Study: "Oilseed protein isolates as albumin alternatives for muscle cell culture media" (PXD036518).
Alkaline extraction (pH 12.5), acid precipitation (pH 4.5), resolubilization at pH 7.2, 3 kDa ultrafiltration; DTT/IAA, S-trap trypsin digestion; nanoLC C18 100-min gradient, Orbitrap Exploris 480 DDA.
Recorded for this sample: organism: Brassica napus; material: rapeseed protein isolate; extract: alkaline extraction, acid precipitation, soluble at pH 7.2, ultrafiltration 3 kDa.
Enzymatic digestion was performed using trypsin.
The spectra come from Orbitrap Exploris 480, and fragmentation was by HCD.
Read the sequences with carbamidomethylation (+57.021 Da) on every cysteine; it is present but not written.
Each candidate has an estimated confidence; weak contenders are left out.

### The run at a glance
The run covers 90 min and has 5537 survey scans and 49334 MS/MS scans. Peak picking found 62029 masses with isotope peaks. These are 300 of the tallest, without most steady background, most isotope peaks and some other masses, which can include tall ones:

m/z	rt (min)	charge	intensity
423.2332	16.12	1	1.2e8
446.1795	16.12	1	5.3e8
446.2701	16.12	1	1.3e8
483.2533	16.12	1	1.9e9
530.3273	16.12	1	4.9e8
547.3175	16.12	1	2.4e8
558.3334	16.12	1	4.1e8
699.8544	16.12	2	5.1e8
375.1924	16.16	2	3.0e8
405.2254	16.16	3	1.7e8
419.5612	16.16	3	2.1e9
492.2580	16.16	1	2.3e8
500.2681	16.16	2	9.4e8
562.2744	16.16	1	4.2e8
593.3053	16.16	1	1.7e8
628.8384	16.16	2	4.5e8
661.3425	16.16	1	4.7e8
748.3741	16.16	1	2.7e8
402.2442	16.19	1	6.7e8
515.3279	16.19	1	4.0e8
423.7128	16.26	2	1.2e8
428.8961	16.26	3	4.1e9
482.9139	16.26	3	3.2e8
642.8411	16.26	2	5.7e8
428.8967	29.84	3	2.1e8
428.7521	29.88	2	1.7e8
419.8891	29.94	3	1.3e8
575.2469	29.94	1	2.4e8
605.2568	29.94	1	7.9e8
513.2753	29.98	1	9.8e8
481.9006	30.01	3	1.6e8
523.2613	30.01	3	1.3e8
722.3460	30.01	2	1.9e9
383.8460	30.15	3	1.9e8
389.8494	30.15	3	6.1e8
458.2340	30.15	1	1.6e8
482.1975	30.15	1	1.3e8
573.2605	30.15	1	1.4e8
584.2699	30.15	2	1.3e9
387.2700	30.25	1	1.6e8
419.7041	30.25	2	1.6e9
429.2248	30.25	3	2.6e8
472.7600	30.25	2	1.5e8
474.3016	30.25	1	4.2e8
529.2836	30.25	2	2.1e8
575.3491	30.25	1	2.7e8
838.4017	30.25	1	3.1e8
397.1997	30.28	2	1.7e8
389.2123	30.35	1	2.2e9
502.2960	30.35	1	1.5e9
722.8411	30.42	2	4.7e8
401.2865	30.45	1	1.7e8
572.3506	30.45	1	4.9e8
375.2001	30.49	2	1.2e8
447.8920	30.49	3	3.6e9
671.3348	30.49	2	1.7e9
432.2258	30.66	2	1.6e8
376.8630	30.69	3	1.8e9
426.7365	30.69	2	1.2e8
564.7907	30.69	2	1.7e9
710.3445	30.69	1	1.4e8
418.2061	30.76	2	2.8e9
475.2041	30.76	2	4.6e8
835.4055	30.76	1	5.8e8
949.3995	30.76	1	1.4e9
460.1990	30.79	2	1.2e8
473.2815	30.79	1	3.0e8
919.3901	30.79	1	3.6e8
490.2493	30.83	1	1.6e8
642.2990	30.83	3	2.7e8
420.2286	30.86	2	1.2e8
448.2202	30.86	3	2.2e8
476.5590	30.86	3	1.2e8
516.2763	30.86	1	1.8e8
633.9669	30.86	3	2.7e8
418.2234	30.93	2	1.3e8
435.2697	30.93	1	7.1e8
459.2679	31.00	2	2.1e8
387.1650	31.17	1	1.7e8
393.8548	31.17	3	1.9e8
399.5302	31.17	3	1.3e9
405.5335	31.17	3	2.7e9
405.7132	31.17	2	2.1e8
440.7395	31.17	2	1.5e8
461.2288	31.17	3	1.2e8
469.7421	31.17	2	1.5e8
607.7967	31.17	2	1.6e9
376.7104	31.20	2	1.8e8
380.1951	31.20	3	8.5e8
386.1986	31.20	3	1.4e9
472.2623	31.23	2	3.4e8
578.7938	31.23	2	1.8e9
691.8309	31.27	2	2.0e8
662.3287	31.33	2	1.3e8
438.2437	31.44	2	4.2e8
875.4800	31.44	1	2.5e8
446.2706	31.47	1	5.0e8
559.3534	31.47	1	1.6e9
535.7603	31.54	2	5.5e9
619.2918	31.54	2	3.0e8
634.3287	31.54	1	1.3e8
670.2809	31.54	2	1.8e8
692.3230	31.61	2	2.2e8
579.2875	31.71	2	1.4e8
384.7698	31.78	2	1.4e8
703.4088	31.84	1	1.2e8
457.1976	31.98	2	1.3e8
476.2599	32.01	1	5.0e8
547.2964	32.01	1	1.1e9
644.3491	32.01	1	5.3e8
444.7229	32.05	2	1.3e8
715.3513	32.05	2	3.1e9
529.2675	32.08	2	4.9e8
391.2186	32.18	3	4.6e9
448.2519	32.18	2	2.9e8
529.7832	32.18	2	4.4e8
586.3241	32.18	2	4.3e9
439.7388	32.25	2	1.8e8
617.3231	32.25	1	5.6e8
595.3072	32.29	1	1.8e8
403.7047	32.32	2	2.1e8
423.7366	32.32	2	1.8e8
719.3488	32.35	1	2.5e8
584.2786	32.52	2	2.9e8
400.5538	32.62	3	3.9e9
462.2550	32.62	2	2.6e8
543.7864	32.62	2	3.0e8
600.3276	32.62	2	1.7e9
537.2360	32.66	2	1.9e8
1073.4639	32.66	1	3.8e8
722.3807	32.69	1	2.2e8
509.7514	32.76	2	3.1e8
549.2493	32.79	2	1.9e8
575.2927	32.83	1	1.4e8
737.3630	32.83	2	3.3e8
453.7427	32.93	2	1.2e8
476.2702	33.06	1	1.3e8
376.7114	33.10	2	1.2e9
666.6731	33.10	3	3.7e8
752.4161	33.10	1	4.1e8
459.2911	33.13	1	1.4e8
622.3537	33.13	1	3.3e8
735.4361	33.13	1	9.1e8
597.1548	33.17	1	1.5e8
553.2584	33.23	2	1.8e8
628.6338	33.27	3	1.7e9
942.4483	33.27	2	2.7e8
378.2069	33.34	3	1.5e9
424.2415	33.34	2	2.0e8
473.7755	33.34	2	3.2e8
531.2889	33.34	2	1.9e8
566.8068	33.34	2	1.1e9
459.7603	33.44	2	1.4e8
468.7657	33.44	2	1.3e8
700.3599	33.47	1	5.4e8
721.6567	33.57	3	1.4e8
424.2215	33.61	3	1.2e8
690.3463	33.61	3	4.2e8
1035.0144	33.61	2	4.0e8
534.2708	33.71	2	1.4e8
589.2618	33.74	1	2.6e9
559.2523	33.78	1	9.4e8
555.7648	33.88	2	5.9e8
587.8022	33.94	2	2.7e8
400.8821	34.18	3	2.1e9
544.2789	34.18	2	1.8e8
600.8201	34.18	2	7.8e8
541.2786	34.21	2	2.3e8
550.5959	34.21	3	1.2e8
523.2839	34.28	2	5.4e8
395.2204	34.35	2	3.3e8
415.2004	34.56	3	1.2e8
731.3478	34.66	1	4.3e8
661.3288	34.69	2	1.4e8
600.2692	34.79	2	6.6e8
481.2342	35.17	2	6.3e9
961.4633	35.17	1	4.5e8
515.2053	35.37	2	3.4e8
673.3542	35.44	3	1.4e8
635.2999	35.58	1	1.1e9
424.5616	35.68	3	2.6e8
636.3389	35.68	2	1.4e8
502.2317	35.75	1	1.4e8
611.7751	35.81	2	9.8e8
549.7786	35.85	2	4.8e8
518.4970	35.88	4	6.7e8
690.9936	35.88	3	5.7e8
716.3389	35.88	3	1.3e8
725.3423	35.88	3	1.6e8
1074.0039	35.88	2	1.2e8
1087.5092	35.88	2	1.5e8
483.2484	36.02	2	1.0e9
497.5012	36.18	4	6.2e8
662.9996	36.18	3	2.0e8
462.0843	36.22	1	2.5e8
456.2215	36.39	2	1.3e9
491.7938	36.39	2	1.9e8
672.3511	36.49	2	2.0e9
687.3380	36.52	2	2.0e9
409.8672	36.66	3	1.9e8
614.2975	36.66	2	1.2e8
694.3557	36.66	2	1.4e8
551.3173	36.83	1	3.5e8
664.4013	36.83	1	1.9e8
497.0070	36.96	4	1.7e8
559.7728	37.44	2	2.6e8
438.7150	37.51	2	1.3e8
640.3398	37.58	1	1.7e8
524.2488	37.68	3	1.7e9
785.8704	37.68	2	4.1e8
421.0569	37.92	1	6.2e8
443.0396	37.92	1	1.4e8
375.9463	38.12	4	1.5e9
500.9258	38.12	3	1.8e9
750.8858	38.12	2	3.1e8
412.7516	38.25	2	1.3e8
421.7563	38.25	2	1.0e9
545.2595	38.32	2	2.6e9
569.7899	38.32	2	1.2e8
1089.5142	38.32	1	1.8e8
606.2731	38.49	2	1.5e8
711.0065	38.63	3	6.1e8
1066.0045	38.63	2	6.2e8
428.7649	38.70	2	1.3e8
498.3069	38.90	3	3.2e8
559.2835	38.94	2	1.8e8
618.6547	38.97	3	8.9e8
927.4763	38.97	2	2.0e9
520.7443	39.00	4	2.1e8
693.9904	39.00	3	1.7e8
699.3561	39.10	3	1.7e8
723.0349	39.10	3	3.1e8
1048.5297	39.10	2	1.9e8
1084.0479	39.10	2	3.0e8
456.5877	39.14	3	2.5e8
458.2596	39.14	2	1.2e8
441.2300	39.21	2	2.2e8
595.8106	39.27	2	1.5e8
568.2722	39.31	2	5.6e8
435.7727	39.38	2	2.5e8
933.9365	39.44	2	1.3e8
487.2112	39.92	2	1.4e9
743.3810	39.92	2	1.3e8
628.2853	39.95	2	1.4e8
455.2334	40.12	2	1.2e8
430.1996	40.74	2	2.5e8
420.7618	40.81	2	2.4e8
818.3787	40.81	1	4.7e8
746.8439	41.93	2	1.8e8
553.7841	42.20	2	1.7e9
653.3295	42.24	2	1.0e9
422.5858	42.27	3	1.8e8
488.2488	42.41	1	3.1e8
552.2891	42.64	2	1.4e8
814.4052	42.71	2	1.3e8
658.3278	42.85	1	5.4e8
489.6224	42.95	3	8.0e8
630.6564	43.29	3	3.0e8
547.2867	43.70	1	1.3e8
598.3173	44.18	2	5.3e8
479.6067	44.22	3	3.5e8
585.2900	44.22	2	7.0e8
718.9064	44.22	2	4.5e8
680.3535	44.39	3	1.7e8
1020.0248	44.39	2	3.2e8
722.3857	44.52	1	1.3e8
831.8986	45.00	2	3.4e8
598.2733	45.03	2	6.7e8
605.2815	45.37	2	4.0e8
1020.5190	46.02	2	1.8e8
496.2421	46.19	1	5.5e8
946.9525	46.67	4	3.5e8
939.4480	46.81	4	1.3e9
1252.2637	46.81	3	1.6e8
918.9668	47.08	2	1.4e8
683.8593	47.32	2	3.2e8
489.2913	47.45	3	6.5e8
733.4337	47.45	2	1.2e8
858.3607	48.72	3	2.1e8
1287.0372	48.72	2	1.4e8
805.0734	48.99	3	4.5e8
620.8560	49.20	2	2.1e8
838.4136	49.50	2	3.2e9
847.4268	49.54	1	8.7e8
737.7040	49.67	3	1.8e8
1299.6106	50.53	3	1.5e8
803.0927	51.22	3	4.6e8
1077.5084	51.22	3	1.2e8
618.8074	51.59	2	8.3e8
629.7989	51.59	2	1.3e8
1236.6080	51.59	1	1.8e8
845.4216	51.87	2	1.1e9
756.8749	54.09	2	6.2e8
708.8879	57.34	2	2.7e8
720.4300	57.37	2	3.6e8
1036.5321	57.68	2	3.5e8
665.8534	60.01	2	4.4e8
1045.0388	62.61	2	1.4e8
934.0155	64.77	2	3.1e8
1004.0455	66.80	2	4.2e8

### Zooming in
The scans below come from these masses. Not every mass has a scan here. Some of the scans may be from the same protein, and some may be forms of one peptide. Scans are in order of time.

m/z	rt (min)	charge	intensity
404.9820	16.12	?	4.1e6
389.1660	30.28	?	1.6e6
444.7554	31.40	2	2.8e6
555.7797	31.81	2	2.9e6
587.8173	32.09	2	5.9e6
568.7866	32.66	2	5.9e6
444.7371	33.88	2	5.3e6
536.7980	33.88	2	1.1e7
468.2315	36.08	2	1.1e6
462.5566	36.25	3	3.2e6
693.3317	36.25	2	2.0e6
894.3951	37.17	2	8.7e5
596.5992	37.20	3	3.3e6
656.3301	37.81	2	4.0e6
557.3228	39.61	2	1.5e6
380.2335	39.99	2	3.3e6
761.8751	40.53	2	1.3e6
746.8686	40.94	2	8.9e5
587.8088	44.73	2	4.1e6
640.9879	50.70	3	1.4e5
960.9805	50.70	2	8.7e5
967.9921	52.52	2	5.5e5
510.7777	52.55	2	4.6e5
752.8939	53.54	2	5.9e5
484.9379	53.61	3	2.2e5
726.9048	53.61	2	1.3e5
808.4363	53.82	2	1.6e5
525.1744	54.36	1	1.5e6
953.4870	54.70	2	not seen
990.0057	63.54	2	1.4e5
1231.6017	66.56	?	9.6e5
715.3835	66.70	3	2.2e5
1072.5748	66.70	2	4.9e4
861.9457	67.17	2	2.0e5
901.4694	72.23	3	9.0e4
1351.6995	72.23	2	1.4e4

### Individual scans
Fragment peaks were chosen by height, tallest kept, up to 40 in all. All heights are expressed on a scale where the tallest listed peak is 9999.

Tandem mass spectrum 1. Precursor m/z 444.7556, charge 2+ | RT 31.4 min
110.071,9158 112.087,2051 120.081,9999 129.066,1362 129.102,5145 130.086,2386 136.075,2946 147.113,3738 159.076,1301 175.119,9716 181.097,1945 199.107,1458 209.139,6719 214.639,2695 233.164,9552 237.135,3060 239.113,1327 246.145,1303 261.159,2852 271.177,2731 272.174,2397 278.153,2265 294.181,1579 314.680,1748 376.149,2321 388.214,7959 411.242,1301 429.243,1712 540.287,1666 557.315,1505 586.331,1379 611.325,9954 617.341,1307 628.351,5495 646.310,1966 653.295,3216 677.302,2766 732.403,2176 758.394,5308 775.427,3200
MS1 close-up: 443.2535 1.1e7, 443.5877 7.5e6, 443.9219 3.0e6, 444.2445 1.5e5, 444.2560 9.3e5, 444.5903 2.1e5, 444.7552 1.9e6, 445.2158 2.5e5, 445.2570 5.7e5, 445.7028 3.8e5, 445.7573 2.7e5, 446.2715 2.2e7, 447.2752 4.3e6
Leading candidate: LFAERPR (near certain)
Protein: a variant or close relative of glutathione transferase (HID58_031608, A0ABQ8BUX3)
Peak assignments: y(1) = 175.119; y(2) = 272.174; y(4) = 557.315; y(5) = 628.351; y(5) 2+ = 314.680; y(6) = 775.427; y(6) 2+ = 388.214; b(2) = 261.159; b(5) = 617.341; y(3)-NH3 = 411.242; y(4)-NH3 = 540.287; y(5)-NH3 = 611.325; y(6)-NH3 = 758.394; a(2) = 233.164; imm. R-NH3 = 112.087; imm. F = 120.081

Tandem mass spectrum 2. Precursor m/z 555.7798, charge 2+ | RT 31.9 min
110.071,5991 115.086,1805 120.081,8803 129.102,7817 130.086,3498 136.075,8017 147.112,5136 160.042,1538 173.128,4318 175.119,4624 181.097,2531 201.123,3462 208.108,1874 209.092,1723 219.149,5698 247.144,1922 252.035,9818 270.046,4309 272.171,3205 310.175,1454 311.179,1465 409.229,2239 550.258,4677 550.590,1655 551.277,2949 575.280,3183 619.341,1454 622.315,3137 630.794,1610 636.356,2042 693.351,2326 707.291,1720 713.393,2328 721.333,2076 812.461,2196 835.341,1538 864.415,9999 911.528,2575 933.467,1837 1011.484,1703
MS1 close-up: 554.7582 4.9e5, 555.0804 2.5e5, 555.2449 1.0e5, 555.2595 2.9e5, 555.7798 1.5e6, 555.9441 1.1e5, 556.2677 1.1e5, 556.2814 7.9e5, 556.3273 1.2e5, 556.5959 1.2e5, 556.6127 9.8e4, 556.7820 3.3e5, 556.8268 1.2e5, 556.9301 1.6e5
Leading candidate: VFGNAASTSTR (near certain)
Protein: a variant or close relative of glutathione transferase (HID58_031608, A0ABQ8BUX3)
Peak assignments: y(1) = 175.119; y(5) = 551.277; y(6) = 622.315; y(7) = 693.351; y(9) = 864.415; y(10) = 1011.484; b(2) = 247.144; a(2) = 219.149; imm. F = 120.081

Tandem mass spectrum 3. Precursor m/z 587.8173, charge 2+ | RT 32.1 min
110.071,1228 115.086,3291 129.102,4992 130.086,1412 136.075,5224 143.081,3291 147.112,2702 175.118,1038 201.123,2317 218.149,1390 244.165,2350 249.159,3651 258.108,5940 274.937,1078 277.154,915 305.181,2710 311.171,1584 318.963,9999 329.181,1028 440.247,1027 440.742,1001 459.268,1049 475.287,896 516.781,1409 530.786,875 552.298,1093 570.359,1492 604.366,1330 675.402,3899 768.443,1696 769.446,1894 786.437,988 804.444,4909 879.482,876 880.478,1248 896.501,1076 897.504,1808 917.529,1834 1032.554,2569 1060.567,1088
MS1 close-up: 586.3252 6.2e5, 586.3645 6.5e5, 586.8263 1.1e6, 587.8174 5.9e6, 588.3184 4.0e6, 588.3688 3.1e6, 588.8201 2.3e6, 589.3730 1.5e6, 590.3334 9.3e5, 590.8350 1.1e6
Leading candidate: AADLEASKLEK (near certain)
Protein: hypothetical protein (DARMORV10_A03P24750.1, A0A816VRH3)
Peak assignments: y(1) = 147.112; y(5) = 604.366; y(6) = 675.402; y(7) = 804.444; y(8) = 917.529; y(8) 2+ = 459.268; y(9) = 1032.554; y(9) 2+ = 516.781; y(10) 2+ = 552.298; b(2) = 143.081; b(3) = 258.108; y(1)-H2O = 129.102; y(1)-NH3 = 130.086; y(7)-H2O = 786.437; a(2) = 115.086

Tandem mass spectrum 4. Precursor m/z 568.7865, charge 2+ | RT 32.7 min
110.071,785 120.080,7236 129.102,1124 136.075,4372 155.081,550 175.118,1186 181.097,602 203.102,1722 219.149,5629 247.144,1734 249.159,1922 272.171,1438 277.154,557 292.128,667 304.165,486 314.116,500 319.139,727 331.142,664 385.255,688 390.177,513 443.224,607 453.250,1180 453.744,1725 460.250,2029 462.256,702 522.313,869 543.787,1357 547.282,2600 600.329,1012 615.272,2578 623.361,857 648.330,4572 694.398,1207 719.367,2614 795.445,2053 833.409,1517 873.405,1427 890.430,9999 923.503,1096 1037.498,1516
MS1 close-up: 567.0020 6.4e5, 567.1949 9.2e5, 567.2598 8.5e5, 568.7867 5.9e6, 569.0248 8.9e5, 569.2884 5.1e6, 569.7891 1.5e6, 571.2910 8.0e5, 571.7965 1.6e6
Leading candidate: VFGNATSPSTR (near certain)
Protein: glutathione transferase (HID58_031608, A0ABQ8BUX3)
Peak assignments: y(1) = 175.118; y(4) = 460.250; y(5) = 547.282; y(6) = 648.330; y(7) = 719.367; y(8) = 833.409; y(9) = 890.430; y(10) = 1037.498; b(2) = 247.144; b(3) = 304.165; y(4)-NH3 = 443.224; y(9)-NH3 = 873.405; a(2) = 219.149; internal-FGN = 319.139; internal-FGNA = 390.177; imm. F = 120.080

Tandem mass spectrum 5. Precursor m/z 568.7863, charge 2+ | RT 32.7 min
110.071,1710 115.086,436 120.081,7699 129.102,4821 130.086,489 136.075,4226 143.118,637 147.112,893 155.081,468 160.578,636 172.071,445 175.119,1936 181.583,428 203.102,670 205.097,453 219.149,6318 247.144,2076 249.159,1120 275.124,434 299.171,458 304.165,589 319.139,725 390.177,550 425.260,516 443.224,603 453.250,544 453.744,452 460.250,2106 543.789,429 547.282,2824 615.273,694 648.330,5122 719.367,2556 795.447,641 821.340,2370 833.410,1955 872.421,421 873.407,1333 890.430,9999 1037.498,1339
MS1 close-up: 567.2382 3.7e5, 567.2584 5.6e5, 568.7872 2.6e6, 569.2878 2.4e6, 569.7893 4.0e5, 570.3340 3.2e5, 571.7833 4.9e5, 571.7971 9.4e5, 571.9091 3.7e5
Same precursor as scan 4 and at about the same time. Shared peaks include scan 4's y(1), y(4), y(5), y(6), y(7), y(8), y(9) and y(10).
Leading candidate: VFGNATSPSTR (near certain)
Protein: glutathione transferase (HID58_031608, A0ABQ8BUX3)
Peak assignments: y(1) = 175.119; y(4) = 460.250; y(5) = 547.282; y(6) = 648.330; y(7) = 719.367; y(8) = 833.410; y(9) = 890.430; y(10) = 1037.498; b(2) = 247.144; b(3) = 304.165; y(4)-NH3 = 443.224; y(9)-H2O = 872.421; y(9)-NH3 = 873.407; a(2) = 219.149; internal-GN = 172.071; internal-FG = 205.097; internal-FGN = 319.139; internal-FGNA = 390.177; imm. F = 120.081

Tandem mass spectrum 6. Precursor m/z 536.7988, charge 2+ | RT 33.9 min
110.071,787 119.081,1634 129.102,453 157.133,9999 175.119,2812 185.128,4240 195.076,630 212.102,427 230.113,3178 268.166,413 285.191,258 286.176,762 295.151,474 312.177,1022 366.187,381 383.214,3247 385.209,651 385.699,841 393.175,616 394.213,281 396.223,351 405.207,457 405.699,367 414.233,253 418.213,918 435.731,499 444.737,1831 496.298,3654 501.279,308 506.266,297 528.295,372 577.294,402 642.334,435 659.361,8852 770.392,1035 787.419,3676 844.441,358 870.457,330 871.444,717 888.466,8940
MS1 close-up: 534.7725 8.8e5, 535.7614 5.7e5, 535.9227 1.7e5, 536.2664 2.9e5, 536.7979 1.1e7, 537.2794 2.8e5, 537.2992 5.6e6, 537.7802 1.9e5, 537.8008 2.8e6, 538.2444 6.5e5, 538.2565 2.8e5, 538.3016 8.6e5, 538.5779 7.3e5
Leading candidate: AITQYIAHR (near certain)
Protein: glutathione transferase (HID58_031608, A0ABQ8BUX3)
Peak assignments: y(1) = 175.119; y(2) = 312.177; y(3) = 383.214; y(4) = 496.298; y(5) = 659.361; y(6) = 787.419; y(6) 2+ = 394.213; y(7) = 888.466; y(7) 2+ = 444.737; y(8) 2+ = 501.279; b(2) = 185.128; b(3) = 286.176; b(4) = 414.233; b(5) = 577.294; y(2)-NH3 = 295.151; y(3)-NH3 = 366.187; y(5)-NH3 = 642.334; y(6)-NH3 = 770.392; y(6)-NH3 2+ = 385.699; y(7)-H2O = 870.457; y(7)-NH3 = 871.444; y(7)-H2O 2+ = 435.731; b(3)-H2O = 268.166; b(4)-H2O = 396.223; a(2) = 157.133; internal-TQ-H2O = 212.102; internal-TQ = 230.113; internal-TQY = 393.175; imm. H = 110.071

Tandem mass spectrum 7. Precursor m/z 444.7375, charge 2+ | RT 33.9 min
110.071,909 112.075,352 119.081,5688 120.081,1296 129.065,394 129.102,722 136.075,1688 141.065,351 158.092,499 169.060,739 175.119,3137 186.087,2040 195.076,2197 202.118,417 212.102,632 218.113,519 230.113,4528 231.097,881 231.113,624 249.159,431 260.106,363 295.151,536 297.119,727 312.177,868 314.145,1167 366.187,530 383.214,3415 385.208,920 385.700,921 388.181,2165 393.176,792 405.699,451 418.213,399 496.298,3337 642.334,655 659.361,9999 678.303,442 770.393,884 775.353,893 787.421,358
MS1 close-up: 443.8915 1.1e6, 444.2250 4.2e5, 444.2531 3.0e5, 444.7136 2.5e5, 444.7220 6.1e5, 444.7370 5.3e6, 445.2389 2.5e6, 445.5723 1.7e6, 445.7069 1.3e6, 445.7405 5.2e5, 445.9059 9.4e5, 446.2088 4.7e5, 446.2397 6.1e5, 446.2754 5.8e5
Relative to scan 6, the neutral mass is about 184.12 Da lighter. The two peak together, so the shorter may have broken off the longer in the ion source. The peaks in common include scan 6's y(1), y(2), y(3), y(4), y(5) and y(6). Shifted by that mass: scan 6's b(4) to 230.113 (b(2) here), b(5) to 393.176 (b(3) here).
Leading candidate: TQYIAHR (near certain)
Protein: glutathione transferase (HID58_031608, A0ABQ8BUX3)
Peak assignments: y(1) = 175.119; y(2) = 312.177; y(3) = 383.214; y(4) = 496.298; y(5) = 659.361; y(6) = 787.421; b(2) = 230.113; b(3) = 393.176; y(1)-NH3 = 158.092; y(2)-NH3 = 295.151; y(3)-NH3 = 366.187; y(5)-NH3 = 642.334; y(6)-NH3 = 770.393; y(6)-NH3 2+ = 385.700; b(2)-H2O = 212.102; a(2) = 202.118; imm. H = 110.071; imm. Y = 136.075

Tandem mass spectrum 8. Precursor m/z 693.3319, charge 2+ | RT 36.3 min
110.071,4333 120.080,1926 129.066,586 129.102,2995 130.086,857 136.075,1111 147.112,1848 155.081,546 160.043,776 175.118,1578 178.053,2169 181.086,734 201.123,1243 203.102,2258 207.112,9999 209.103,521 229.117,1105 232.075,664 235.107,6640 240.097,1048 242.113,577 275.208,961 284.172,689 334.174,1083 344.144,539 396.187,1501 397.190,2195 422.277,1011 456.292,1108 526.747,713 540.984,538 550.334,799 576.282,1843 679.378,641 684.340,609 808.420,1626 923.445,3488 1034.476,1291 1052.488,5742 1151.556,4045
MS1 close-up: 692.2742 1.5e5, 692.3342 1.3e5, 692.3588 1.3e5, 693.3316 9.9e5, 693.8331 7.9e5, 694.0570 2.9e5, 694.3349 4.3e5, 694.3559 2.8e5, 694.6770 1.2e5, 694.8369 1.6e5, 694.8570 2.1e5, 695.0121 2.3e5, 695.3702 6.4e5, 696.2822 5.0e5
Leading candidate: SFVEDEEQFKK (near certain)
Protein: hypothetical protein (DARMORV10_A03P24750.1, A0A816VRH3)
Peak assignments: y(1) = 147.112; y(2) = 275.208; y(3) = 422.277; y(4) = 550.334; y(5) = 679.378; y(6) = 808.420; y(7) = 923.445; y(8) = 1052.488; y(8) 2+ = 526.747; y(9) = 1151.556; y(9) 2+ = 576.282; b(2) = 235.107; b(3) = 334.174; y(1)-H2O = 129.102; y(1)-NH3 = 130.086; y(8)-H2O = 1034.476; a(2) = 207.112; internal-VE-CO = 201.123; internal-VE = 229.117; internal-VED = 344.144; imm. F = 120.080

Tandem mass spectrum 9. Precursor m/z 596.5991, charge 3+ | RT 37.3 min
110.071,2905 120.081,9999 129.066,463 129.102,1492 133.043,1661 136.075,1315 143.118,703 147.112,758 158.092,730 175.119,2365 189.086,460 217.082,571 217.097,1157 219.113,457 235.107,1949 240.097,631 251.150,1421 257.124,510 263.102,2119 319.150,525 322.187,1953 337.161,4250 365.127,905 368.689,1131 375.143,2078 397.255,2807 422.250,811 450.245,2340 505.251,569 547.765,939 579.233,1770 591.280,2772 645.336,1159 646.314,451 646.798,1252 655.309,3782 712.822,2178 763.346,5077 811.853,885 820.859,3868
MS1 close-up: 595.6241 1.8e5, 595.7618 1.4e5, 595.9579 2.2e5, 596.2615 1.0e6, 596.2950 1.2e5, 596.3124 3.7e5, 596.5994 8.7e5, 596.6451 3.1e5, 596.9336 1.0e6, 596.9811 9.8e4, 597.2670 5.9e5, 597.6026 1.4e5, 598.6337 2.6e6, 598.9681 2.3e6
Leading candidate: FDTDQSGSVDREEFR (near certain)
Protein: hypothetical protein (DARMORV10_A03P24750.1, A0A816VRH3)
Peak assignments: y(1) = 175.119; y(2) = 322.187; y(5) 2+ = 368.689; y(9) 2+ = 547.765; y(10) 2+ = 591.280; y(11) 2+ = 655.309; y(12) 2+ = 712.822; y(13) 2+ = 763.346; y(14) 2+ = 820.859; b(2) = 263.102; y(1)-NH3 = 158.092; y(11)-NH3 2+ = 646.798; y(14)-H2O 2+ = 811.853; a(2) = 235.107; internal-DT-CO = 189.086; internal-DT = 217.082; imm. F = 120.081

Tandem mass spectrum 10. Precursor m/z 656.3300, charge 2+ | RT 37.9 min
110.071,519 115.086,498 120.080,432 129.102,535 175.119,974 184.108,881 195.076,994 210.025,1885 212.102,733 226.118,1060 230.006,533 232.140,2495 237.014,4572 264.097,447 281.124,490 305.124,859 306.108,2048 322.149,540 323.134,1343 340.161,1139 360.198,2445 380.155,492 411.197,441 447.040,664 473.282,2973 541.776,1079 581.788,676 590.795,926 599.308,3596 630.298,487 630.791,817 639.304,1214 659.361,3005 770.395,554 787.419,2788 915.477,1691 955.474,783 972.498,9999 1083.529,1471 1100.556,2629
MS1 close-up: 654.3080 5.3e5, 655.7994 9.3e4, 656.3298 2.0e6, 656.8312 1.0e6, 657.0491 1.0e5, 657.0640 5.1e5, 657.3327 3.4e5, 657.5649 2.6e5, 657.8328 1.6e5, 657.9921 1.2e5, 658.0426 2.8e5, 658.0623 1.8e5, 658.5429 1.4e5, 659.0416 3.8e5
Leading candidate: [-17.0265]-QERAGAEARQGR (likely)
Protein: Uncharacterized protein (GLYMA_13G011500, A0A0R0GH10, Glycine max), if the peptide is right
Peak assignments: y(1) = 175.119; y(2) = 232.140; y(3) = 360.198; y(7) = 787.419; y(9) = 915.477; y(7)-NH3 = 770.395; b(3)-NH3 = 380.155

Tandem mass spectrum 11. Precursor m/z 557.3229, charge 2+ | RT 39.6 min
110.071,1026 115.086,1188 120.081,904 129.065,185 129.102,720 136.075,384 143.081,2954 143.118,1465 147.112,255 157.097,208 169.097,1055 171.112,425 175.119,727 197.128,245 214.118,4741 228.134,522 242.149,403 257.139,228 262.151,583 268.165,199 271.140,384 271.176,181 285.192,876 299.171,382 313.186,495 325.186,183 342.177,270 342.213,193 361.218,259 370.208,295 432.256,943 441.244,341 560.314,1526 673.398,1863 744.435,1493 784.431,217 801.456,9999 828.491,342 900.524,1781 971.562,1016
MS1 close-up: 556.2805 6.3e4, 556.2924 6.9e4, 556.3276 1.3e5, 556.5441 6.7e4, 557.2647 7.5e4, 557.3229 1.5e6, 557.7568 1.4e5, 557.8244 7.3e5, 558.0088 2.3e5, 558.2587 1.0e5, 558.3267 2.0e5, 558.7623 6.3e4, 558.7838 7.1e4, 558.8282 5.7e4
Leading candidate: AAAVGALQAVSR (near certain)
Protein: a variant or close relative of Uncharacterized protein (HID58_001916, A0ABQ8EL03)
Peak assignments: y(1) = 175.119; y(2) = 262.151; y(3) = 361.218; y(4) = 432.256; y(5) = 560.314; y(6) = 673.398; y(7) = 744.435; y(8) = 801.456; y(9) = 900.524; y(10) = 971.562; b(2) = 143.081; b(3) = 214.118; b(4) = 313.186; b(5) = 370.208; b(6) = 441.244; y(8)-NH3 = 784.431; a(2) = 115.086; a(4) = 285.192; a(5) = 342.213; internal-GA = 129.065; internal-VG-CO = 129.102; internal-AV-CO = 143.118; internal-VG = 157.097; internal-AV = 171.112; internal-AVG = 228.134; internal-LQ = 242.149; internal-QAV = 299.171

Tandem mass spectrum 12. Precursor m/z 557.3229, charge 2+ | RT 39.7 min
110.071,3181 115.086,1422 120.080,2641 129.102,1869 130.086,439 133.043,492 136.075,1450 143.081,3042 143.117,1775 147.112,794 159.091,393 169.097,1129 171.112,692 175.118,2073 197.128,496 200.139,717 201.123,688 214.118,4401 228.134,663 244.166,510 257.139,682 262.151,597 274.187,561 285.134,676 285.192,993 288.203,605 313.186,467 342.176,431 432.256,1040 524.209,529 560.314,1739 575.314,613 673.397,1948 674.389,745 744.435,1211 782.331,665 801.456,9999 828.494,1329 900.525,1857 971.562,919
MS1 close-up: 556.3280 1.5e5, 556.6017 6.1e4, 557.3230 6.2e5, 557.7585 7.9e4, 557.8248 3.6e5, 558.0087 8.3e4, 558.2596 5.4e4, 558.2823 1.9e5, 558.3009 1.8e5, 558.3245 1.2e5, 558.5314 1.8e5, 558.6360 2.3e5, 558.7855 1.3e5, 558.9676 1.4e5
The same precursor as scan 11 and at about the same time. The peaks in common include that scan's y(2), y(4), y(5), y(6), y(7), y(8), y(9) and y(10).
Leading candidate: AAAVGALQAVSR (near certain)
Protein: a variant or close relative of Uncharacterized protein (HID58_001916, A0ABQ8EL03)
Peak assignments: y(1) = 175.118; y(2) = 262.151; y(4) = 432.256; y(5) = 560.314; y(6) = 673.397; y(7) = 744.435; y(8) = 801.456; y(9) = 900.525; y(10) = 971.562; b(2) = 143.081; b(3) = 214.118; b(4) = 313.186; a(2) = 115.086; a(4) = 285.192; internal-AV-CO = 143.117; internal-AV = 171.112; internal-AVG = 228.134

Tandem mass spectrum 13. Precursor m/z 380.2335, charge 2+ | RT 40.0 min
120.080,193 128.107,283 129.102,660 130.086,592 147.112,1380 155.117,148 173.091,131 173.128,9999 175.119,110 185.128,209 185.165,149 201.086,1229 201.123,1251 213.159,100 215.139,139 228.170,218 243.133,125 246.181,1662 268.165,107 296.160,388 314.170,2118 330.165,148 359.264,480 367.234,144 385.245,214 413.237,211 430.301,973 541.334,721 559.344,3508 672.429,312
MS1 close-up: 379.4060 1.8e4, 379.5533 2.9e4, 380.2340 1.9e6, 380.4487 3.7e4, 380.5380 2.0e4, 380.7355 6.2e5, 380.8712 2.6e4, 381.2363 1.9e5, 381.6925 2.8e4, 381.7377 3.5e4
Leading candidate: SLEALVK (very likely)
Protein: Uncharacterized protein (HID58_001916, A0ABQ8EL03)
Peak assignments: y(1) = 147.112; y(2) = 246.181; y(3) = 359.264; y(4) = 430.301; y(5) = 559.344; y(6) = 672.429; b(2) = 201.123; b(3) = 330.165; y(1)-H2O = 129.102; y(1)-NH3 = 130.086; y(2)-H2O = 228.170; y(5)-H2O = 541.334; a(2) = 173.128; internal-EA-CO = 173.091; internal-AL = 185.128; internal-LV-CO = 185.165; internal-EA = 201.086; internal-LV = 213.159; internal-LE-CO = 215.139; internal-LE = 243.133; internal-LEA-H2O = 296.160; internal-LEA = 314.170; internal-EALV = 413.237

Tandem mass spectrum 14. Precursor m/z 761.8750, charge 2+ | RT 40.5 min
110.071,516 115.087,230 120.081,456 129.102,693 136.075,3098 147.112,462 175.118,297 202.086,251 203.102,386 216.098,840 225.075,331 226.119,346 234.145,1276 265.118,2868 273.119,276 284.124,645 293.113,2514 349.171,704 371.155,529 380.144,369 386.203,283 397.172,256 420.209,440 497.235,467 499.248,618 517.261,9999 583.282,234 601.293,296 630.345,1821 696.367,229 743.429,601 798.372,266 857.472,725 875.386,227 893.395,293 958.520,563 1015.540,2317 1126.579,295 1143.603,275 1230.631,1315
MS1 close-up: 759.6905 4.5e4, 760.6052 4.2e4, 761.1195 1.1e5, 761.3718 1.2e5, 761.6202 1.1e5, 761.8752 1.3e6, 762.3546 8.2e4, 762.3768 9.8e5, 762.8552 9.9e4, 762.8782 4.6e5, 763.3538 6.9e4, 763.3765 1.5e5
Leading candidate: YESQGTNLLPADSK (near certain)
Protein: glutathione transferase (HID58_031608, A0ABQ8BUX3)
Peak assignments: y(1) = 147.112; y(2) = 234.145; y(3) = 349.171; y(4) = 420.209; y(5) = 517.261; y(6) = 630.345; y(7) = 743.429; y(8) = 857.472; y(9) = 958.520; y(10) = 1015.540; y(11) = 1143.603; y(12) = 1230.631; b(2) = 293.113; b(3) = 380.144; b(8) = 893.395; y(1)-H2O = 129.102; y(5)-H2O = 499.248; y(11)-NH3 = 1126.579; b(8)-H2O = 875.386; a(2) = 265.118; internal-SQ = 216.098; internal-SQG = 273.119; internal-PAD = 284.124; internal-PADS = 371.155; internal-GTNL = 386.203; imm. Y = 136.075

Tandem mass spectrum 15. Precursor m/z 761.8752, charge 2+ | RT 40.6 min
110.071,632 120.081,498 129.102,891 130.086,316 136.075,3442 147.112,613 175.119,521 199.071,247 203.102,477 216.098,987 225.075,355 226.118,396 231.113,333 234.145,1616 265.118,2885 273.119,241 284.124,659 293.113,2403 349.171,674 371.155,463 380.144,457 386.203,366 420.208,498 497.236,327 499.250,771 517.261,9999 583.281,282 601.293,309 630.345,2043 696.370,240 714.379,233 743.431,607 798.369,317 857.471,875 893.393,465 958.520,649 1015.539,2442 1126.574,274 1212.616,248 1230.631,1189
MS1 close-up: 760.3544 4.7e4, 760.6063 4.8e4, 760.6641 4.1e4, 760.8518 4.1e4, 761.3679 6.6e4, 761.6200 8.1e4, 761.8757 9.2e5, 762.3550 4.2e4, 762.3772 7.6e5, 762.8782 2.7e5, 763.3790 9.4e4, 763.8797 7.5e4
Same precursor as scan 14 and at about the same time. The peaks in common include that scan's y(4), y(5), y(6), y(7), y(8), y(9), y(10) and y(12).
Leading candidate: YESQGTNLLPADSK (near certain)
Protein: glutathione transferase (HID58_031608, A0ABQ8BUX3)
Peak assignments: y(1) = 147.112; y(2) = 234.145; y(3) = 349.171; y(4) = 420.208; y(5) = 517.261; y(6) = 630.345; y(7) = 743.431; y(8) = 857.471; y(9) = 958.520; y(10) = 1015.539; y(12) = 1230.631; b(2) = 293.113; b(3) = 380.144; b(8) = 893.393; y(1)-H2O = 129.102; y(1)-NH3 = 130.086; y(5)-H2O = 499.250; y(11)-NH3 = 1126.574; y(12)-H2O = 1212.616; a(2) = 265.118; internal-SQ = 216.098; internal-SQG = 273.119; internal-PAD = 284.124; internal-PADS = 371.155; internal-GTNL = 386.203; imm. Y = 136.075

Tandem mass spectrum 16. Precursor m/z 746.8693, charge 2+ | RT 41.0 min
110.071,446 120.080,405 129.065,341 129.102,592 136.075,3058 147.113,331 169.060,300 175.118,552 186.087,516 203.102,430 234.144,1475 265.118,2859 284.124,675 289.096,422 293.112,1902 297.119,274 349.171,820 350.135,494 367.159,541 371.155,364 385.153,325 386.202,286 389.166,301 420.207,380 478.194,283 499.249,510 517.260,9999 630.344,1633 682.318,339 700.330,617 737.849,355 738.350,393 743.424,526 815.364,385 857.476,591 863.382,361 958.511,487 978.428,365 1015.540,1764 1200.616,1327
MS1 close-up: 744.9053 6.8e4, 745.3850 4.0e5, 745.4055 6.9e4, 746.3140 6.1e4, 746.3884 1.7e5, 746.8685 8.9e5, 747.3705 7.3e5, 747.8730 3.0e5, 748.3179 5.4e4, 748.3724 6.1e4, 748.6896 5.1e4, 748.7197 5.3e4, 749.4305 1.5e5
Leading candidate: YEGQGTNLLPADSK (near certain)
Protein: a variant or close relative of glutathione transferase (HID58_031608, A0ABQ8BUX3)
Peak assignments: y(1) = 147.113; y(2) = 234.144; y(3) = 349.171; y(4) = 420.207; y(5) = 517.260; y(6) = 630.344; y(7) = 743.424; y(8) = 857.476; y(9) = 958.511; y(10) = 1015.540; y(12) = 1200.616; b(2) = 293.112; b(3) = 350.135; b(4) = 478.194; b(8) = 863.382; y(1)-H2O = 129.102; y(5)-H2O = 499.249; a(2) = 265.118; parent-NH3 2+ = 738.350; internal-GQ = 186.087; internal-PAD = 284.124; internal-PADS = 371.155; internal-GTNL = 386.202; imm. Y = 136.075

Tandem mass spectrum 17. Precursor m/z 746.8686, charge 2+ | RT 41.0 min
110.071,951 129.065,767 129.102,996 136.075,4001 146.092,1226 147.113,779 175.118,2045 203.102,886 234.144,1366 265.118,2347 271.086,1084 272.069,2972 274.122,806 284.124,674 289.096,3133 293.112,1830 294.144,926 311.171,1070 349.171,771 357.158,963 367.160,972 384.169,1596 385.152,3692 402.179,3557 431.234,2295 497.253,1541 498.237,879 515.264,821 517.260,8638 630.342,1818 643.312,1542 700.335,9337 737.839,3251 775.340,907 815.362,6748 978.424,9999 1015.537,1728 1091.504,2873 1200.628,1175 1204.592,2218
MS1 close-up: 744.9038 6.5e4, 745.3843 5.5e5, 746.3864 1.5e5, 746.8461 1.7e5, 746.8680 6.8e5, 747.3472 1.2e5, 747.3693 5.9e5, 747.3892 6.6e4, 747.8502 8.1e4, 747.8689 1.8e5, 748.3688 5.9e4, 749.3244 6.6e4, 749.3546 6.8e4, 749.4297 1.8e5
The same precursor as scan 16 and at about the same time. Shared peaks include that scan's b(2), y(1), y(2), y(3), y(5), y(6), y(10) and y(12).
Leading candidate: YEGQGTNLLPADSK (near certain)
Protein: a variant or close relative of glutathione transferase (HID58_031608, A0ABQ8BUX3)
Peak assignments: y(1) = 147.113; y(2) = 234.144; y(3) = 349.171; y(5) = 517.260; y(6) = 630.342; y(10) = 1015.537; y(12) = 1200.628; b(2) = 293.112; y(1)-H2O = 129.102; a(2) = 265.118; internal-PAD = 284.124; imm. Y = 136.075
Likely also present: QCLIYDGPDANAR, charge 2, m/z 746.85; its peaks: y(1) = 175.118; b(2) = 289.096; b(3) = 402.179; y(4) = 431.234; b(4) = 515.264; y(6) = 643.312; y(7) = 700.335; y(8) = 815.362; y(9) = 978.424; y(10) = 1091.504; y(11) = 1204.592

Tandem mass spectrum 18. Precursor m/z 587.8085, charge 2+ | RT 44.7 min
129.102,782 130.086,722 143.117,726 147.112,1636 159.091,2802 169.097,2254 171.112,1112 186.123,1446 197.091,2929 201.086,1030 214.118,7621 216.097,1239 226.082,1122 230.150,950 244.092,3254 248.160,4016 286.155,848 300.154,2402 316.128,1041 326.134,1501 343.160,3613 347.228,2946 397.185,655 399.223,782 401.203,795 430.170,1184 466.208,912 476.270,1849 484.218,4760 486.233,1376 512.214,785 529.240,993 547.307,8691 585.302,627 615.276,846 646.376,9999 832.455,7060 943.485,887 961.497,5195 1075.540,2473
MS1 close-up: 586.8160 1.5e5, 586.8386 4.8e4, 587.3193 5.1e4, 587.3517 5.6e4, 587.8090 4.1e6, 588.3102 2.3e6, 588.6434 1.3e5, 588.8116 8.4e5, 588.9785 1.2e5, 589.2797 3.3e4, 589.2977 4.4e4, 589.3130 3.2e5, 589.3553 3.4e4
Leading candidate: VNEWVAEVTK (near certain)
Protein: glutathione transferase (HID58_031608, A0ABQ8BUX3)
Peak assignments: y(1) = 147.112; y(2) = 248.160; y(3) = 347.228; y(4) = 476.270; y(5) = 547.307; y(6) = 646.376; y(7) = 832.455; y(8) = 961.497; y(9) = 1075.540; b(2) = 214.118; b(3) = 343.160; b(4) = 529.240; y(1)-H2O = 129.102; y(1)-NH3 = 130.086; y(2)-H2O = 230.150; y(8)-H2O = 943.485; b(2)-NH3 = 197.091; b(3)-NH3 = 326.134; b(4)-NH3 = 512.214; a(2) = 186.123; internal-VA-CO = 143.117; internal-VA = 171.112; internal-AE = 201.086; internal-NE-CO = 216.097; internal-NE-H2O = 226.082; internal-NE = 244.092; internal-WV = 286.155; internal-VAE = 300.154; internal-EW = 316.128; internal-VAEV = 399.223; internal-AEVT = 401.203; internal-NEW = 430.170; internal-EWVA = 486.233; imm. W = 159.091

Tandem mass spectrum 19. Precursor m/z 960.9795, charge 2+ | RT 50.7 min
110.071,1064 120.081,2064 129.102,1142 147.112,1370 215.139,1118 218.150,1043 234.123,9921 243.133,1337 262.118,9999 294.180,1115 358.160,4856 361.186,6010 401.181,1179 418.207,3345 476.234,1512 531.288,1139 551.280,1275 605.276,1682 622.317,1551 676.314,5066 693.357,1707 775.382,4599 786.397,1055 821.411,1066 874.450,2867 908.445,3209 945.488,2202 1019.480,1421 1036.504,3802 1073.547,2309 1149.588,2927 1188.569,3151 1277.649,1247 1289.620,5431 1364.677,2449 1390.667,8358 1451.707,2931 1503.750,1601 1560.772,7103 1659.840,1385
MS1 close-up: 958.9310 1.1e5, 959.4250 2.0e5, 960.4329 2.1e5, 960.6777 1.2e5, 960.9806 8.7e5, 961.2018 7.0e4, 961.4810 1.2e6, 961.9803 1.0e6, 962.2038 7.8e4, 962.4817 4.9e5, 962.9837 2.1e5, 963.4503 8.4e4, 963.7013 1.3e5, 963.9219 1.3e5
Leading candidate: NFVGLTTDQAVVAEEEAK (near certain)
Protein: a variant or close relative of glutathione transferase (HID58_031608, A0ABQ8BUX3)
Peak assignments: y(1) = 147.112; y(2) = 218.150; y(4) = 476.234; y(5) = 605.276; y(6) = 676.314; y(7) = 775.382; y(8) = 874.450; y(9) = 945.488; y(10) = 1073.547; y(11) = 1188.569; y(12) = 1289.620; y(13) = 1390.667; y(14) = 1503.750; y(15) = 1560.772; y(16) = 1659.840; b(2) = 262.118; b(3) = 361.186; b(4) = 418.207; b(5) = 531.288; y(1)-H2O = 129.102; y(16)-H2O 2+ = 821.411; b(4)-NH3 = 401.181; a(2) = 234.123; internal-LT = 215.139; imm. F = 120.081
Likely also present: IEDLSSQLQSQAAEQFK, charge 2, m/z 961.48; its peaks: b(2) = 243.133; y(2) = 294.180; b(3) = 358.160; y(4) = 551.280; y(5) = 622.317; y(6) = 693.357; y(8) = 908.445; y(9) = 1036.504; y(10) = 1149.588; y(11) = 1277.649; y(12) = 1364.677; y(13) = 1451.707

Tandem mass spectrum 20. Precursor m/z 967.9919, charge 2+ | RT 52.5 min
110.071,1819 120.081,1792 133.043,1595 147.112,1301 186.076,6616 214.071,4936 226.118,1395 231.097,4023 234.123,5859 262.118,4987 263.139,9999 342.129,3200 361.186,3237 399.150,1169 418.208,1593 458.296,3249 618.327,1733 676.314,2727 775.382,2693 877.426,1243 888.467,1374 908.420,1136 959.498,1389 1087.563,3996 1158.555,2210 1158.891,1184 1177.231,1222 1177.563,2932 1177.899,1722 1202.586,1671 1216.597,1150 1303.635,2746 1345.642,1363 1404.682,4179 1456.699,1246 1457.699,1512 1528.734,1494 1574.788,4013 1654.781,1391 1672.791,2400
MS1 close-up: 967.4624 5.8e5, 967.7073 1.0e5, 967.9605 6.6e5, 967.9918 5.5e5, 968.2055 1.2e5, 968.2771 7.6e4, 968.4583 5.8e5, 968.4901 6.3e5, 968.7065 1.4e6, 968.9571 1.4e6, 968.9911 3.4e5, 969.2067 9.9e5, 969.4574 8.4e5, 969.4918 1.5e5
Leading candidate: NFVGLTTDQAIVAEEEAK (near certain)
Protein: glutathione transferase (HID58_031608, A0ABQ8BUX3)
Peak assignments: y(1) = 147.112; y(6) = 676.314; y(7) = 775.382; y(8) = 888.467; y(9) = 959.498; y(10) = 1087.563; y(11) = 1202.586; y(12) = 1303.635; y(13) = 1404.682; y(15) = 1574.788; b(2) = 262.118; b(3) = 361.186; b(4) = 418.208; a(2) = 234.123; imm. F = 120.081

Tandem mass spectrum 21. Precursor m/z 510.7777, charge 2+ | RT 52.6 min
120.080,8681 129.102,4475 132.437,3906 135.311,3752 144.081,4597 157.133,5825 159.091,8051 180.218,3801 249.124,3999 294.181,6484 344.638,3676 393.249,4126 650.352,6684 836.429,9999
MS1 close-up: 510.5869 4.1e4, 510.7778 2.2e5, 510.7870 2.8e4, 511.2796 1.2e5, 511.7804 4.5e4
Leading candidate: LAWEQVFK (near certain)
Protein: a variant or close relative of glutathione transferase (HID58_031608, A0ABQ8BUX3)
Peak assignments: y(2) = 294.181; y(3) = 393.249; y(5) = 650.352; y(6) = 836.429; y(1)-H2O = 129.102; a(2) = 157.133; imm. F = 120.080; imm. W = 159.091

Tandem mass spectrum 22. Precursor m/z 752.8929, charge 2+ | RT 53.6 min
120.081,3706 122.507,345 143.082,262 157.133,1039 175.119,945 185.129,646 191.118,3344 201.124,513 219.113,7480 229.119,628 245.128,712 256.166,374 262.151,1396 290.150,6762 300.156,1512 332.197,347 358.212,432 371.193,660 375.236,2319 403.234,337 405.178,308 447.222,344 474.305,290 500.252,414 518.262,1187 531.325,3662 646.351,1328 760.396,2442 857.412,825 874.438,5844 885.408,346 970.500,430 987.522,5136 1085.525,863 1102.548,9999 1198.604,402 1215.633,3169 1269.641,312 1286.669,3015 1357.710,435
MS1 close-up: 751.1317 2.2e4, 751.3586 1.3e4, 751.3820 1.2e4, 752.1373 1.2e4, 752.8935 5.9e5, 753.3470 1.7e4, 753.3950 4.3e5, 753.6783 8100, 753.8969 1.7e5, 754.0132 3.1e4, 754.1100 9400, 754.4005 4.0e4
Leading candidate: FAALDLNNDGVLSR (near certain)
Protein: hypothetical protein (DARMORV10_A03P24750.1, A0A816VRH3)
Peak assignments: y(1) = 175.119; y(2) = 262.151; y(3) = 375.236; y(4) = 474.305; y(5) = 531.325; y(6) = 646.351; y(7) = 760.396; y(8) = 874.438; y(9) = 987.522; y(10) = 1102.548; y(11) = 1215.633; y(12) = 1286.669; y(13) = 1357.710; b(2) = 219.113; b(3) = 290.150; b(4) = 403.234; b(5) = 518.262; y(3)-NH3 = 358.212; y(8)-NH3 = 857.412; y(9)-NH3 = 970.500; y(10)-NH3 = 1085.525; y(11)-NH3 = 1198.604; y(12)-NH3 = 1269.641; b(5)-H2O = 500.252; a(2) = 191.118; internal-AA = 143.082; internal-AL-CO = 157.133; internal-AL = 185.129; internal-LS = 201.124; internal-LD = 229.119; internal-AAL = 256.166; internal-ALD = 300.156; internal-AALD = 371.193; imm. F = 120.081

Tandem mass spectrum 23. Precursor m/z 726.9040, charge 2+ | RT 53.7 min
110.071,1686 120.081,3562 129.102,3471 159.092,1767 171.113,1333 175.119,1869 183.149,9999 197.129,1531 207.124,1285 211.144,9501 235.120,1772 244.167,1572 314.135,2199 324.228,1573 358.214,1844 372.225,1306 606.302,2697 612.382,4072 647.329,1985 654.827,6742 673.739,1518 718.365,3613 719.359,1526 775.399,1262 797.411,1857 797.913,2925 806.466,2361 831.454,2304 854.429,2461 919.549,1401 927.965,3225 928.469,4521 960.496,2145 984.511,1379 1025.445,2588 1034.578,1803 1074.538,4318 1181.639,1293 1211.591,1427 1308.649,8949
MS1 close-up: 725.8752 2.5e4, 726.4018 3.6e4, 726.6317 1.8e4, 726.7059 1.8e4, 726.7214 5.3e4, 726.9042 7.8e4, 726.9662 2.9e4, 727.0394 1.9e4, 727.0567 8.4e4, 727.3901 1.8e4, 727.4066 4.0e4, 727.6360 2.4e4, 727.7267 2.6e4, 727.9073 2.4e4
Leading candidate: ASLFDLGHPLLNR (very likely)
Protein: Uncharacterized protein (HID58_001916, A0ABQ8EL03)
Peak assignments: y(1) = 175.119; y(5) = 612.382; y(7) = 806.466; y(8) = 919.549; y(9) = 1034.578; y(10) = 1181.639; a(3) = 244.167; imm. H = 110.071; imm. F = 120.081

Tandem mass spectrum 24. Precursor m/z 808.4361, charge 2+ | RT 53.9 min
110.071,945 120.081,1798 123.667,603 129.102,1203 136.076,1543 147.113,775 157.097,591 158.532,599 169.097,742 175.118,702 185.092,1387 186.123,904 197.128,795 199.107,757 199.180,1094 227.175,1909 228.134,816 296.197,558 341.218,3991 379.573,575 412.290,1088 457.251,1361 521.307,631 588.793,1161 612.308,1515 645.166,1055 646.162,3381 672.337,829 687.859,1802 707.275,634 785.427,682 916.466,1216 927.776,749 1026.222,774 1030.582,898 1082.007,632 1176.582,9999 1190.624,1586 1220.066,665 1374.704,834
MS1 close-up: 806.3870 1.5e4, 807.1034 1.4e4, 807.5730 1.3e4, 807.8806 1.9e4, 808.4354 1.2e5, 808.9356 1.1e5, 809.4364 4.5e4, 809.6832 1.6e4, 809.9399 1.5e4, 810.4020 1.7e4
Leading candidate: ILNVPYMLNTPQGR (near certain)
Protein: hypothetical protein (DARMORV10_C07P25640.1, A0A816MA71)
Peak assignments: y(1) = 175.118; y(4) = 457.251; y(6) = 672.337; y(7) = 785.427; y(8) = 916.466; y(10) = 1176.582; y(10) 2+ = 588.793; b(2) = 227.175; b(3) = 341.218; a(2) = 199.180; internal-VP = 197.128; internal-TP = 199.107; internal-LN = 228.134; imm. Y = 136.076

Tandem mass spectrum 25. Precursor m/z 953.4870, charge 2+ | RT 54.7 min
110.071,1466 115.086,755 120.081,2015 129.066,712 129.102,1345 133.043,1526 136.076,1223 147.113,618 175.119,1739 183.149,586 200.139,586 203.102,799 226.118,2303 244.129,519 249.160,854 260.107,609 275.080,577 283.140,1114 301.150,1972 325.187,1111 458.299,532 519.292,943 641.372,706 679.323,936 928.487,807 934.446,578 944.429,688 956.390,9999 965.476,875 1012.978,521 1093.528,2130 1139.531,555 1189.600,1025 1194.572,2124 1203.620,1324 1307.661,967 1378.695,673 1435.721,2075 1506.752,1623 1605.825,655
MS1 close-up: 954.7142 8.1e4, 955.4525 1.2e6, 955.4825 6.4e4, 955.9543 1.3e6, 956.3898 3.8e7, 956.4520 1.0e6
Leading candidate: NSVVAGALTGAAMAVTTSER (very likely)
Protein: a variant or close relative of Uncharacterized protein (HID58_001916, A0ABQ8EL03)
Peak assignments: y(1) = 175.119; y(9) = 965.476; y(11) = 1093.528; y(12) = 1194.572; y(13) = 1307.661; y(14) = 1378.695; y(15) = 1435.721; y(16) = 1506.752; y(17) = 1605.825; b(3) = 301.150; b(3)-H2O = 283.140

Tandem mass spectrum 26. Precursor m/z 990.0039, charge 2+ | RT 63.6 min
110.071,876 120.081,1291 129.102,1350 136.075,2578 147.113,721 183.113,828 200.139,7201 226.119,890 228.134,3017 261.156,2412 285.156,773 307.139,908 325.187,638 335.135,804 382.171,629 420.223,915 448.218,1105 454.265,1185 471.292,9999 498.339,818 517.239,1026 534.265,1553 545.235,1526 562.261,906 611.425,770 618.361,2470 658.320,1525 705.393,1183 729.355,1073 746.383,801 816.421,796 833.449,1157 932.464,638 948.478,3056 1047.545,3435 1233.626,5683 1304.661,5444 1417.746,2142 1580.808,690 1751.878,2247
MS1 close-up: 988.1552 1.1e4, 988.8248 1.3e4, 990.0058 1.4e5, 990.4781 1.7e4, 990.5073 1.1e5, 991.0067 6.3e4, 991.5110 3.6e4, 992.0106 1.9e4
Leading candidate: NIGGGYLAWVDQSFPINK (near certain)
Protein: hypothetical protein (DARMORV10_C07P25640.1, A0A816MA71)
Peak assignments: y(1) = 147.113; y(2) = 261.156; y(4) = 471.292; y(5) = 618.361; y(6) = 705.393; y(7) = 833.449; y(8) = 948.478; y(9) = 1047.545; y(10) = 1233.626; y(11) = 1304.661; y(12) = 1417.746; y(13) = 1580.808; y(16) = 1751.878; b(2) = 228.134; b(3) = 285.156; b(6) = 562.261; b(8) = 746.383; b(9) = 932.464; y(1)-H2O = 129.102; y(4)-NH3 = 454.265; y(7)-NH3 = 816.421; b(5)-NH3 = 382.171; b(6)-NH3 = 545.235; b(7)-NH3 = 658.320; b(8)-NH3 = 729.355; a(2) = 200.139; a(6) = 534.265; internal-PIN = 325.187; internal-GGGY = 335.135; imm. F = 120.081; imm. Y = 136.075

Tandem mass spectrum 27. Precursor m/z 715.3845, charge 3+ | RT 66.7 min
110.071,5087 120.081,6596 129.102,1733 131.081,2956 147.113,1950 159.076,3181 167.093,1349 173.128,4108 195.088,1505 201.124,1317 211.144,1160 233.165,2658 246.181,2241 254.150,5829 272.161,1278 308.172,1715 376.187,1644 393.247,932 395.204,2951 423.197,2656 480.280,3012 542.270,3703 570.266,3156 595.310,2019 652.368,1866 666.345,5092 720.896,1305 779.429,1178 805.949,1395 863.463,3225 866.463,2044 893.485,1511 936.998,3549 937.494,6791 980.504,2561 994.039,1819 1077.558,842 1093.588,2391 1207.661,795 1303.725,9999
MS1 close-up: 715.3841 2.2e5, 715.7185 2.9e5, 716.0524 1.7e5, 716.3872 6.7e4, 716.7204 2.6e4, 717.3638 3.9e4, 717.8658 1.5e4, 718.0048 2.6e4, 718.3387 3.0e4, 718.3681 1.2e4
Leading candidate: ASLFDLGHPLLNSIADSFVK (near certain)
Protein: a variant or close relative of Uncharacterized protein (HID58_001916, A0ABQ8EL03)
Peak assignments: y(1) = 147.113; y(2) = 246.181; y(3) = 393.247; y(4) = 480.280; y(5) = 595.310; y(6) = 666.345; y(7) = 779.429; y(8) = 866.463; y(9) = 980.504; y(10) = 1093.588; y(12) = 1303.725; y(12) 2+ = 652.368; y(13) 2+ = 720.896; y(15) 2+ = 805.949; y(16) 2+ = 863.463; y(17) 2+ = 936.998; b(2) = 159.076; b(3) = 272.161; y(1)-H2O = 129.102; b(3)-H2O = 254.150; a(2) = 131.081; internal-GH-CO = 167.093; internal-SL-CO = 173.128; internal-GH = 195.088; internal-SL = 201.124; internal-PL = 211.144; internal-LGH = 308.172; internal-LFD = 376.187; internal-DLGH = 423.197; imm. H = 110.071; imm. F = 120.081; y(17) 2+ isotope = 937.494

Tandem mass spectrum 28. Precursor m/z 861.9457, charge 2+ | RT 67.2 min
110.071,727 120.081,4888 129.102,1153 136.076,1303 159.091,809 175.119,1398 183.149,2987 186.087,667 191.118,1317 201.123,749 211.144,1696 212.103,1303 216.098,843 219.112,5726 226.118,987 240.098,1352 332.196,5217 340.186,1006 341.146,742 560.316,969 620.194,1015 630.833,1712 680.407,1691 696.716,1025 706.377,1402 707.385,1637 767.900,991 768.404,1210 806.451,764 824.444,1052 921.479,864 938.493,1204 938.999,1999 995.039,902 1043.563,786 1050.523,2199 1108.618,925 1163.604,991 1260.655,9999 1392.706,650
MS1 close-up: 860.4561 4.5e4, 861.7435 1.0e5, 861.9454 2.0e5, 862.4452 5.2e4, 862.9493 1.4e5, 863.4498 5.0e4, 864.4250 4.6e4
Leading candidate: AFLMPIEDVFSIQGR (near certain)
Protein: Elongation factor Tu (BnaC03g30500D, A0A078G020)
Peak assignments: y(1) = 175.119; y(5) = 560.316; y(6) = 707.385; y(7) = 806.451; y(8) = 921.479; y(9) = 1050.523; y(10) = 1163.604; y(11) = 1260.655; y(11) 2+ = 630.833; b(2) = 219.112; b(3) = 332.196; a(2) = 191.118; internal-PI-CO = 183.149; internal-QG = 186.087; internal-SI = 201.123; internal-PI = 211.144; internal-PIE = 340.186; imm. F = 120.081

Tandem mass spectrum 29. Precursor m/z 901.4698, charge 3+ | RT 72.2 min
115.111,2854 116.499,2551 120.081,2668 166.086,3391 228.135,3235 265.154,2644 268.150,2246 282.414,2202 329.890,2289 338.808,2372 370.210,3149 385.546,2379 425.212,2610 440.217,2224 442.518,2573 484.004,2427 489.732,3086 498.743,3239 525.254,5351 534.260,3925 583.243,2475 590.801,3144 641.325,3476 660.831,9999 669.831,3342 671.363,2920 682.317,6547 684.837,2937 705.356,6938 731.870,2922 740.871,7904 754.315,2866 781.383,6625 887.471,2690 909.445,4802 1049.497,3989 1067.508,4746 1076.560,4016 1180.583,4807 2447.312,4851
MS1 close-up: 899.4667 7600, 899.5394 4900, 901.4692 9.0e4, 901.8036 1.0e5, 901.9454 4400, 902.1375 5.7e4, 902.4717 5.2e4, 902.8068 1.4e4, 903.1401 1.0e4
Leading candidate: TSHEQVVQSALTGAAISTAANLLSSVF (near certain)
Protein: Uncharacterized protein (HID58_001916, A0ABQ8EL03)
Peak assignments: y(1) = 166.086; y(2) = 265.154; b(5) = 583.243; b(6) = 682.317; b(7) = 781.383; b(8) = 909.445; b(9) 2+ = 498.743; b(10) = 1067.508; b(10) 2+ = 534.260; b(11) = 1180.583; b(11) 2+ = 590.801; b(12) 2+ = 641.325; b(13) 2+ = 669.831; b(14) 2+ = 705.356; b(15) 2+ = 740.871; b(9)-H2O 2+ = 489.732; b(10)-H2O = 1049.497; b(10)-H2O 2+ = 525.254; b(13)-H2O 2+ = 660.831; b(15)-H2O 2+ = 731.870; internal-QV = 228.135; internal-AANL = 370.210; imm. F = 120.081

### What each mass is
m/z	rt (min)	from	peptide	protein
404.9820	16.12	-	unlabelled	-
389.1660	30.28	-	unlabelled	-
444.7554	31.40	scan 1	LFAERPR	a variant or close relative of glutathione transferase (A0ABQ8BUX3)
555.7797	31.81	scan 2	VFGNAASTSTR	a variant or close relative of glutathione transferase (A0ABQ8BUX3)
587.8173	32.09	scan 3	AADLEASKLEK	hypothetical protein (A0A816VRH3)
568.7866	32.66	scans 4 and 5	VFGNATSPSTR	glutathione transferase (A0ABQ8BUX3)
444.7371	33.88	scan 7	TQYIAHR	glutathione transferase (A0ABQ8BUX3)
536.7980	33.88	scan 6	AITQYIAHR	glutathione transferase (A0ABQ8BUX3)
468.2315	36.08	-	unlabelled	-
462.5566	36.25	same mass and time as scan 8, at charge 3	SFVEDEEQFKK	hypothetical protein (A0A816VRH3)
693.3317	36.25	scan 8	SFVEDEEQFKK	hypothetical protein (A0A816VRH3)
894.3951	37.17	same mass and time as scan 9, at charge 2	FDTDQSGSVDREEFR	hypothetical protein (A0A816VRH3)
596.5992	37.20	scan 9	FDTDQSGSVDREEFR	hypothetical protein (A0A816VRH3)
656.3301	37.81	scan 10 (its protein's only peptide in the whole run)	[-17.0265]-QERAGAEARQGR (uncertain)	Uncharacterized protein (A0A0R0GH10), if the peptide is right (rests on one peptide)
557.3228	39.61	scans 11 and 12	AAAVGALQAVSR	a variant or close relative of Uncharacterized protein (A0ABQ8EL03)
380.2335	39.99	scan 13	SLEALVK	Uncharacterized protein (A0ABQ8EL03)
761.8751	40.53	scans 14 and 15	YESQGTNLLPADSK	glutathione transferase (A0ABQ8BUX3)
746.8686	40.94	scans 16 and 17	YEGQGTNLLPADSK	a variant or close relative of glutathione transferase (A0ABQ8BUX3)
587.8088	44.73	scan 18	VNEWVAEVTK	glutathione transferase (A0ABQ8BUX3)
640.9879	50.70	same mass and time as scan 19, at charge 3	NFVGLTTDQAVVAEEEAK	a variant or close relative of glutathione transferase (A0ABQ8BUX3)
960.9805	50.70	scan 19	NFVGLTTDQAVVAEEEAK	a variant or close relative of glutathione transferase (A0ABQ8BUX3)
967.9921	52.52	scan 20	NFVGLTTDQAIVAEEEAK	glutathione transferase (A0ABQ8BUX3)
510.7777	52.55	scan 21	LAWEQVFK	a variant or close relative of glutathione transferase (A0ABQ8BUX3)
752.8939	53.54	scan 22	FAALDLNNDGVLSR	hypothetical protein (A0A816VRH3)
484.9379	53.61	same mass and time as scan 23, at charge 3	ASLFDLGHPLLNR	Uncharacterized protein (A0ABQ8EL03)
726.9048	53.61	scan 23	ASLFDLGHPLLNR	Uncharacterized protein (A0ABQ8EL03)
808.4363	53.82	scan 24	ILNVPYMLNTPQGR	hypothetical protein (A0A816MA71)
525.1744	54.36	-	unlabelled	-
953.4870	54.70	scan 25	NSVVAGALTGAAMAVTTSER	a variant or close relative of Uncharacterized protein (A0ABQ8EL03)
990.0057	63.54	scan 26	NIGGGYLAWVDQSFPINK	hypothetical protein (A0A816MA71)
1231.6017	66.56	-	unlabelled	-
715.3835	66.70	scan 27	ASLFDLGHPLLNSIADSFVK	a variant or close relative of Uncharacterized protein (A0ABQ8EL03)
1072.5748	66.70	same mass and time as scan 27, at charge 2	ASLFDLGHPLLNSIADSFVK	a variant or close relative of Uncharacterized protein (A0ABQ8EL03)
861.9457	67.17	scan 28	AFLMPIEDVFSIQGR	Elongation factor Tu (A0A078G020)
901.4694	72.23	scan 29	TSHEQVVQSALTGAAISTAANLLSSVF	Uncharacterized protein (A0ABQ8EL03)
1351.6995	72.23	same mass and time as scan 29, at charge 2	TSHEQVVQSALTGAAISTAANLLSSVF	Uncharacterized protein (A0ABQ8EL03)

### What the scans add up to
- Scans 1, 2, 4, 5, 6, 7, 14, 15, 16, 17, 18, 19, 20 and 21: 11 peptides of glutathione transferase (HID58_031608, A0ABQ8BUX3) or of its close relatives.
- Scans 3, 8, 9 and 22: 4 peptides of hypothetical protein (DARMORV10_A03P24750.1, A0A816VRH3). These scans cover residues 13-23, 29-42, 81-95 and 129-139 of its 142 residues.
- Scans 11, 12, 13, 23, 25, 27 and 29: 6 peptides of Uncharacterized protein (HID58_001916, A0ABQ8EL03) or of its close relatives.
- Scans 24 and 26: 2 peptides of hypothetical protein (DARMORV10_C07P25640.1, A0A816MA71). These scans cover residues 73-86 and 133-150 of its 157 residues.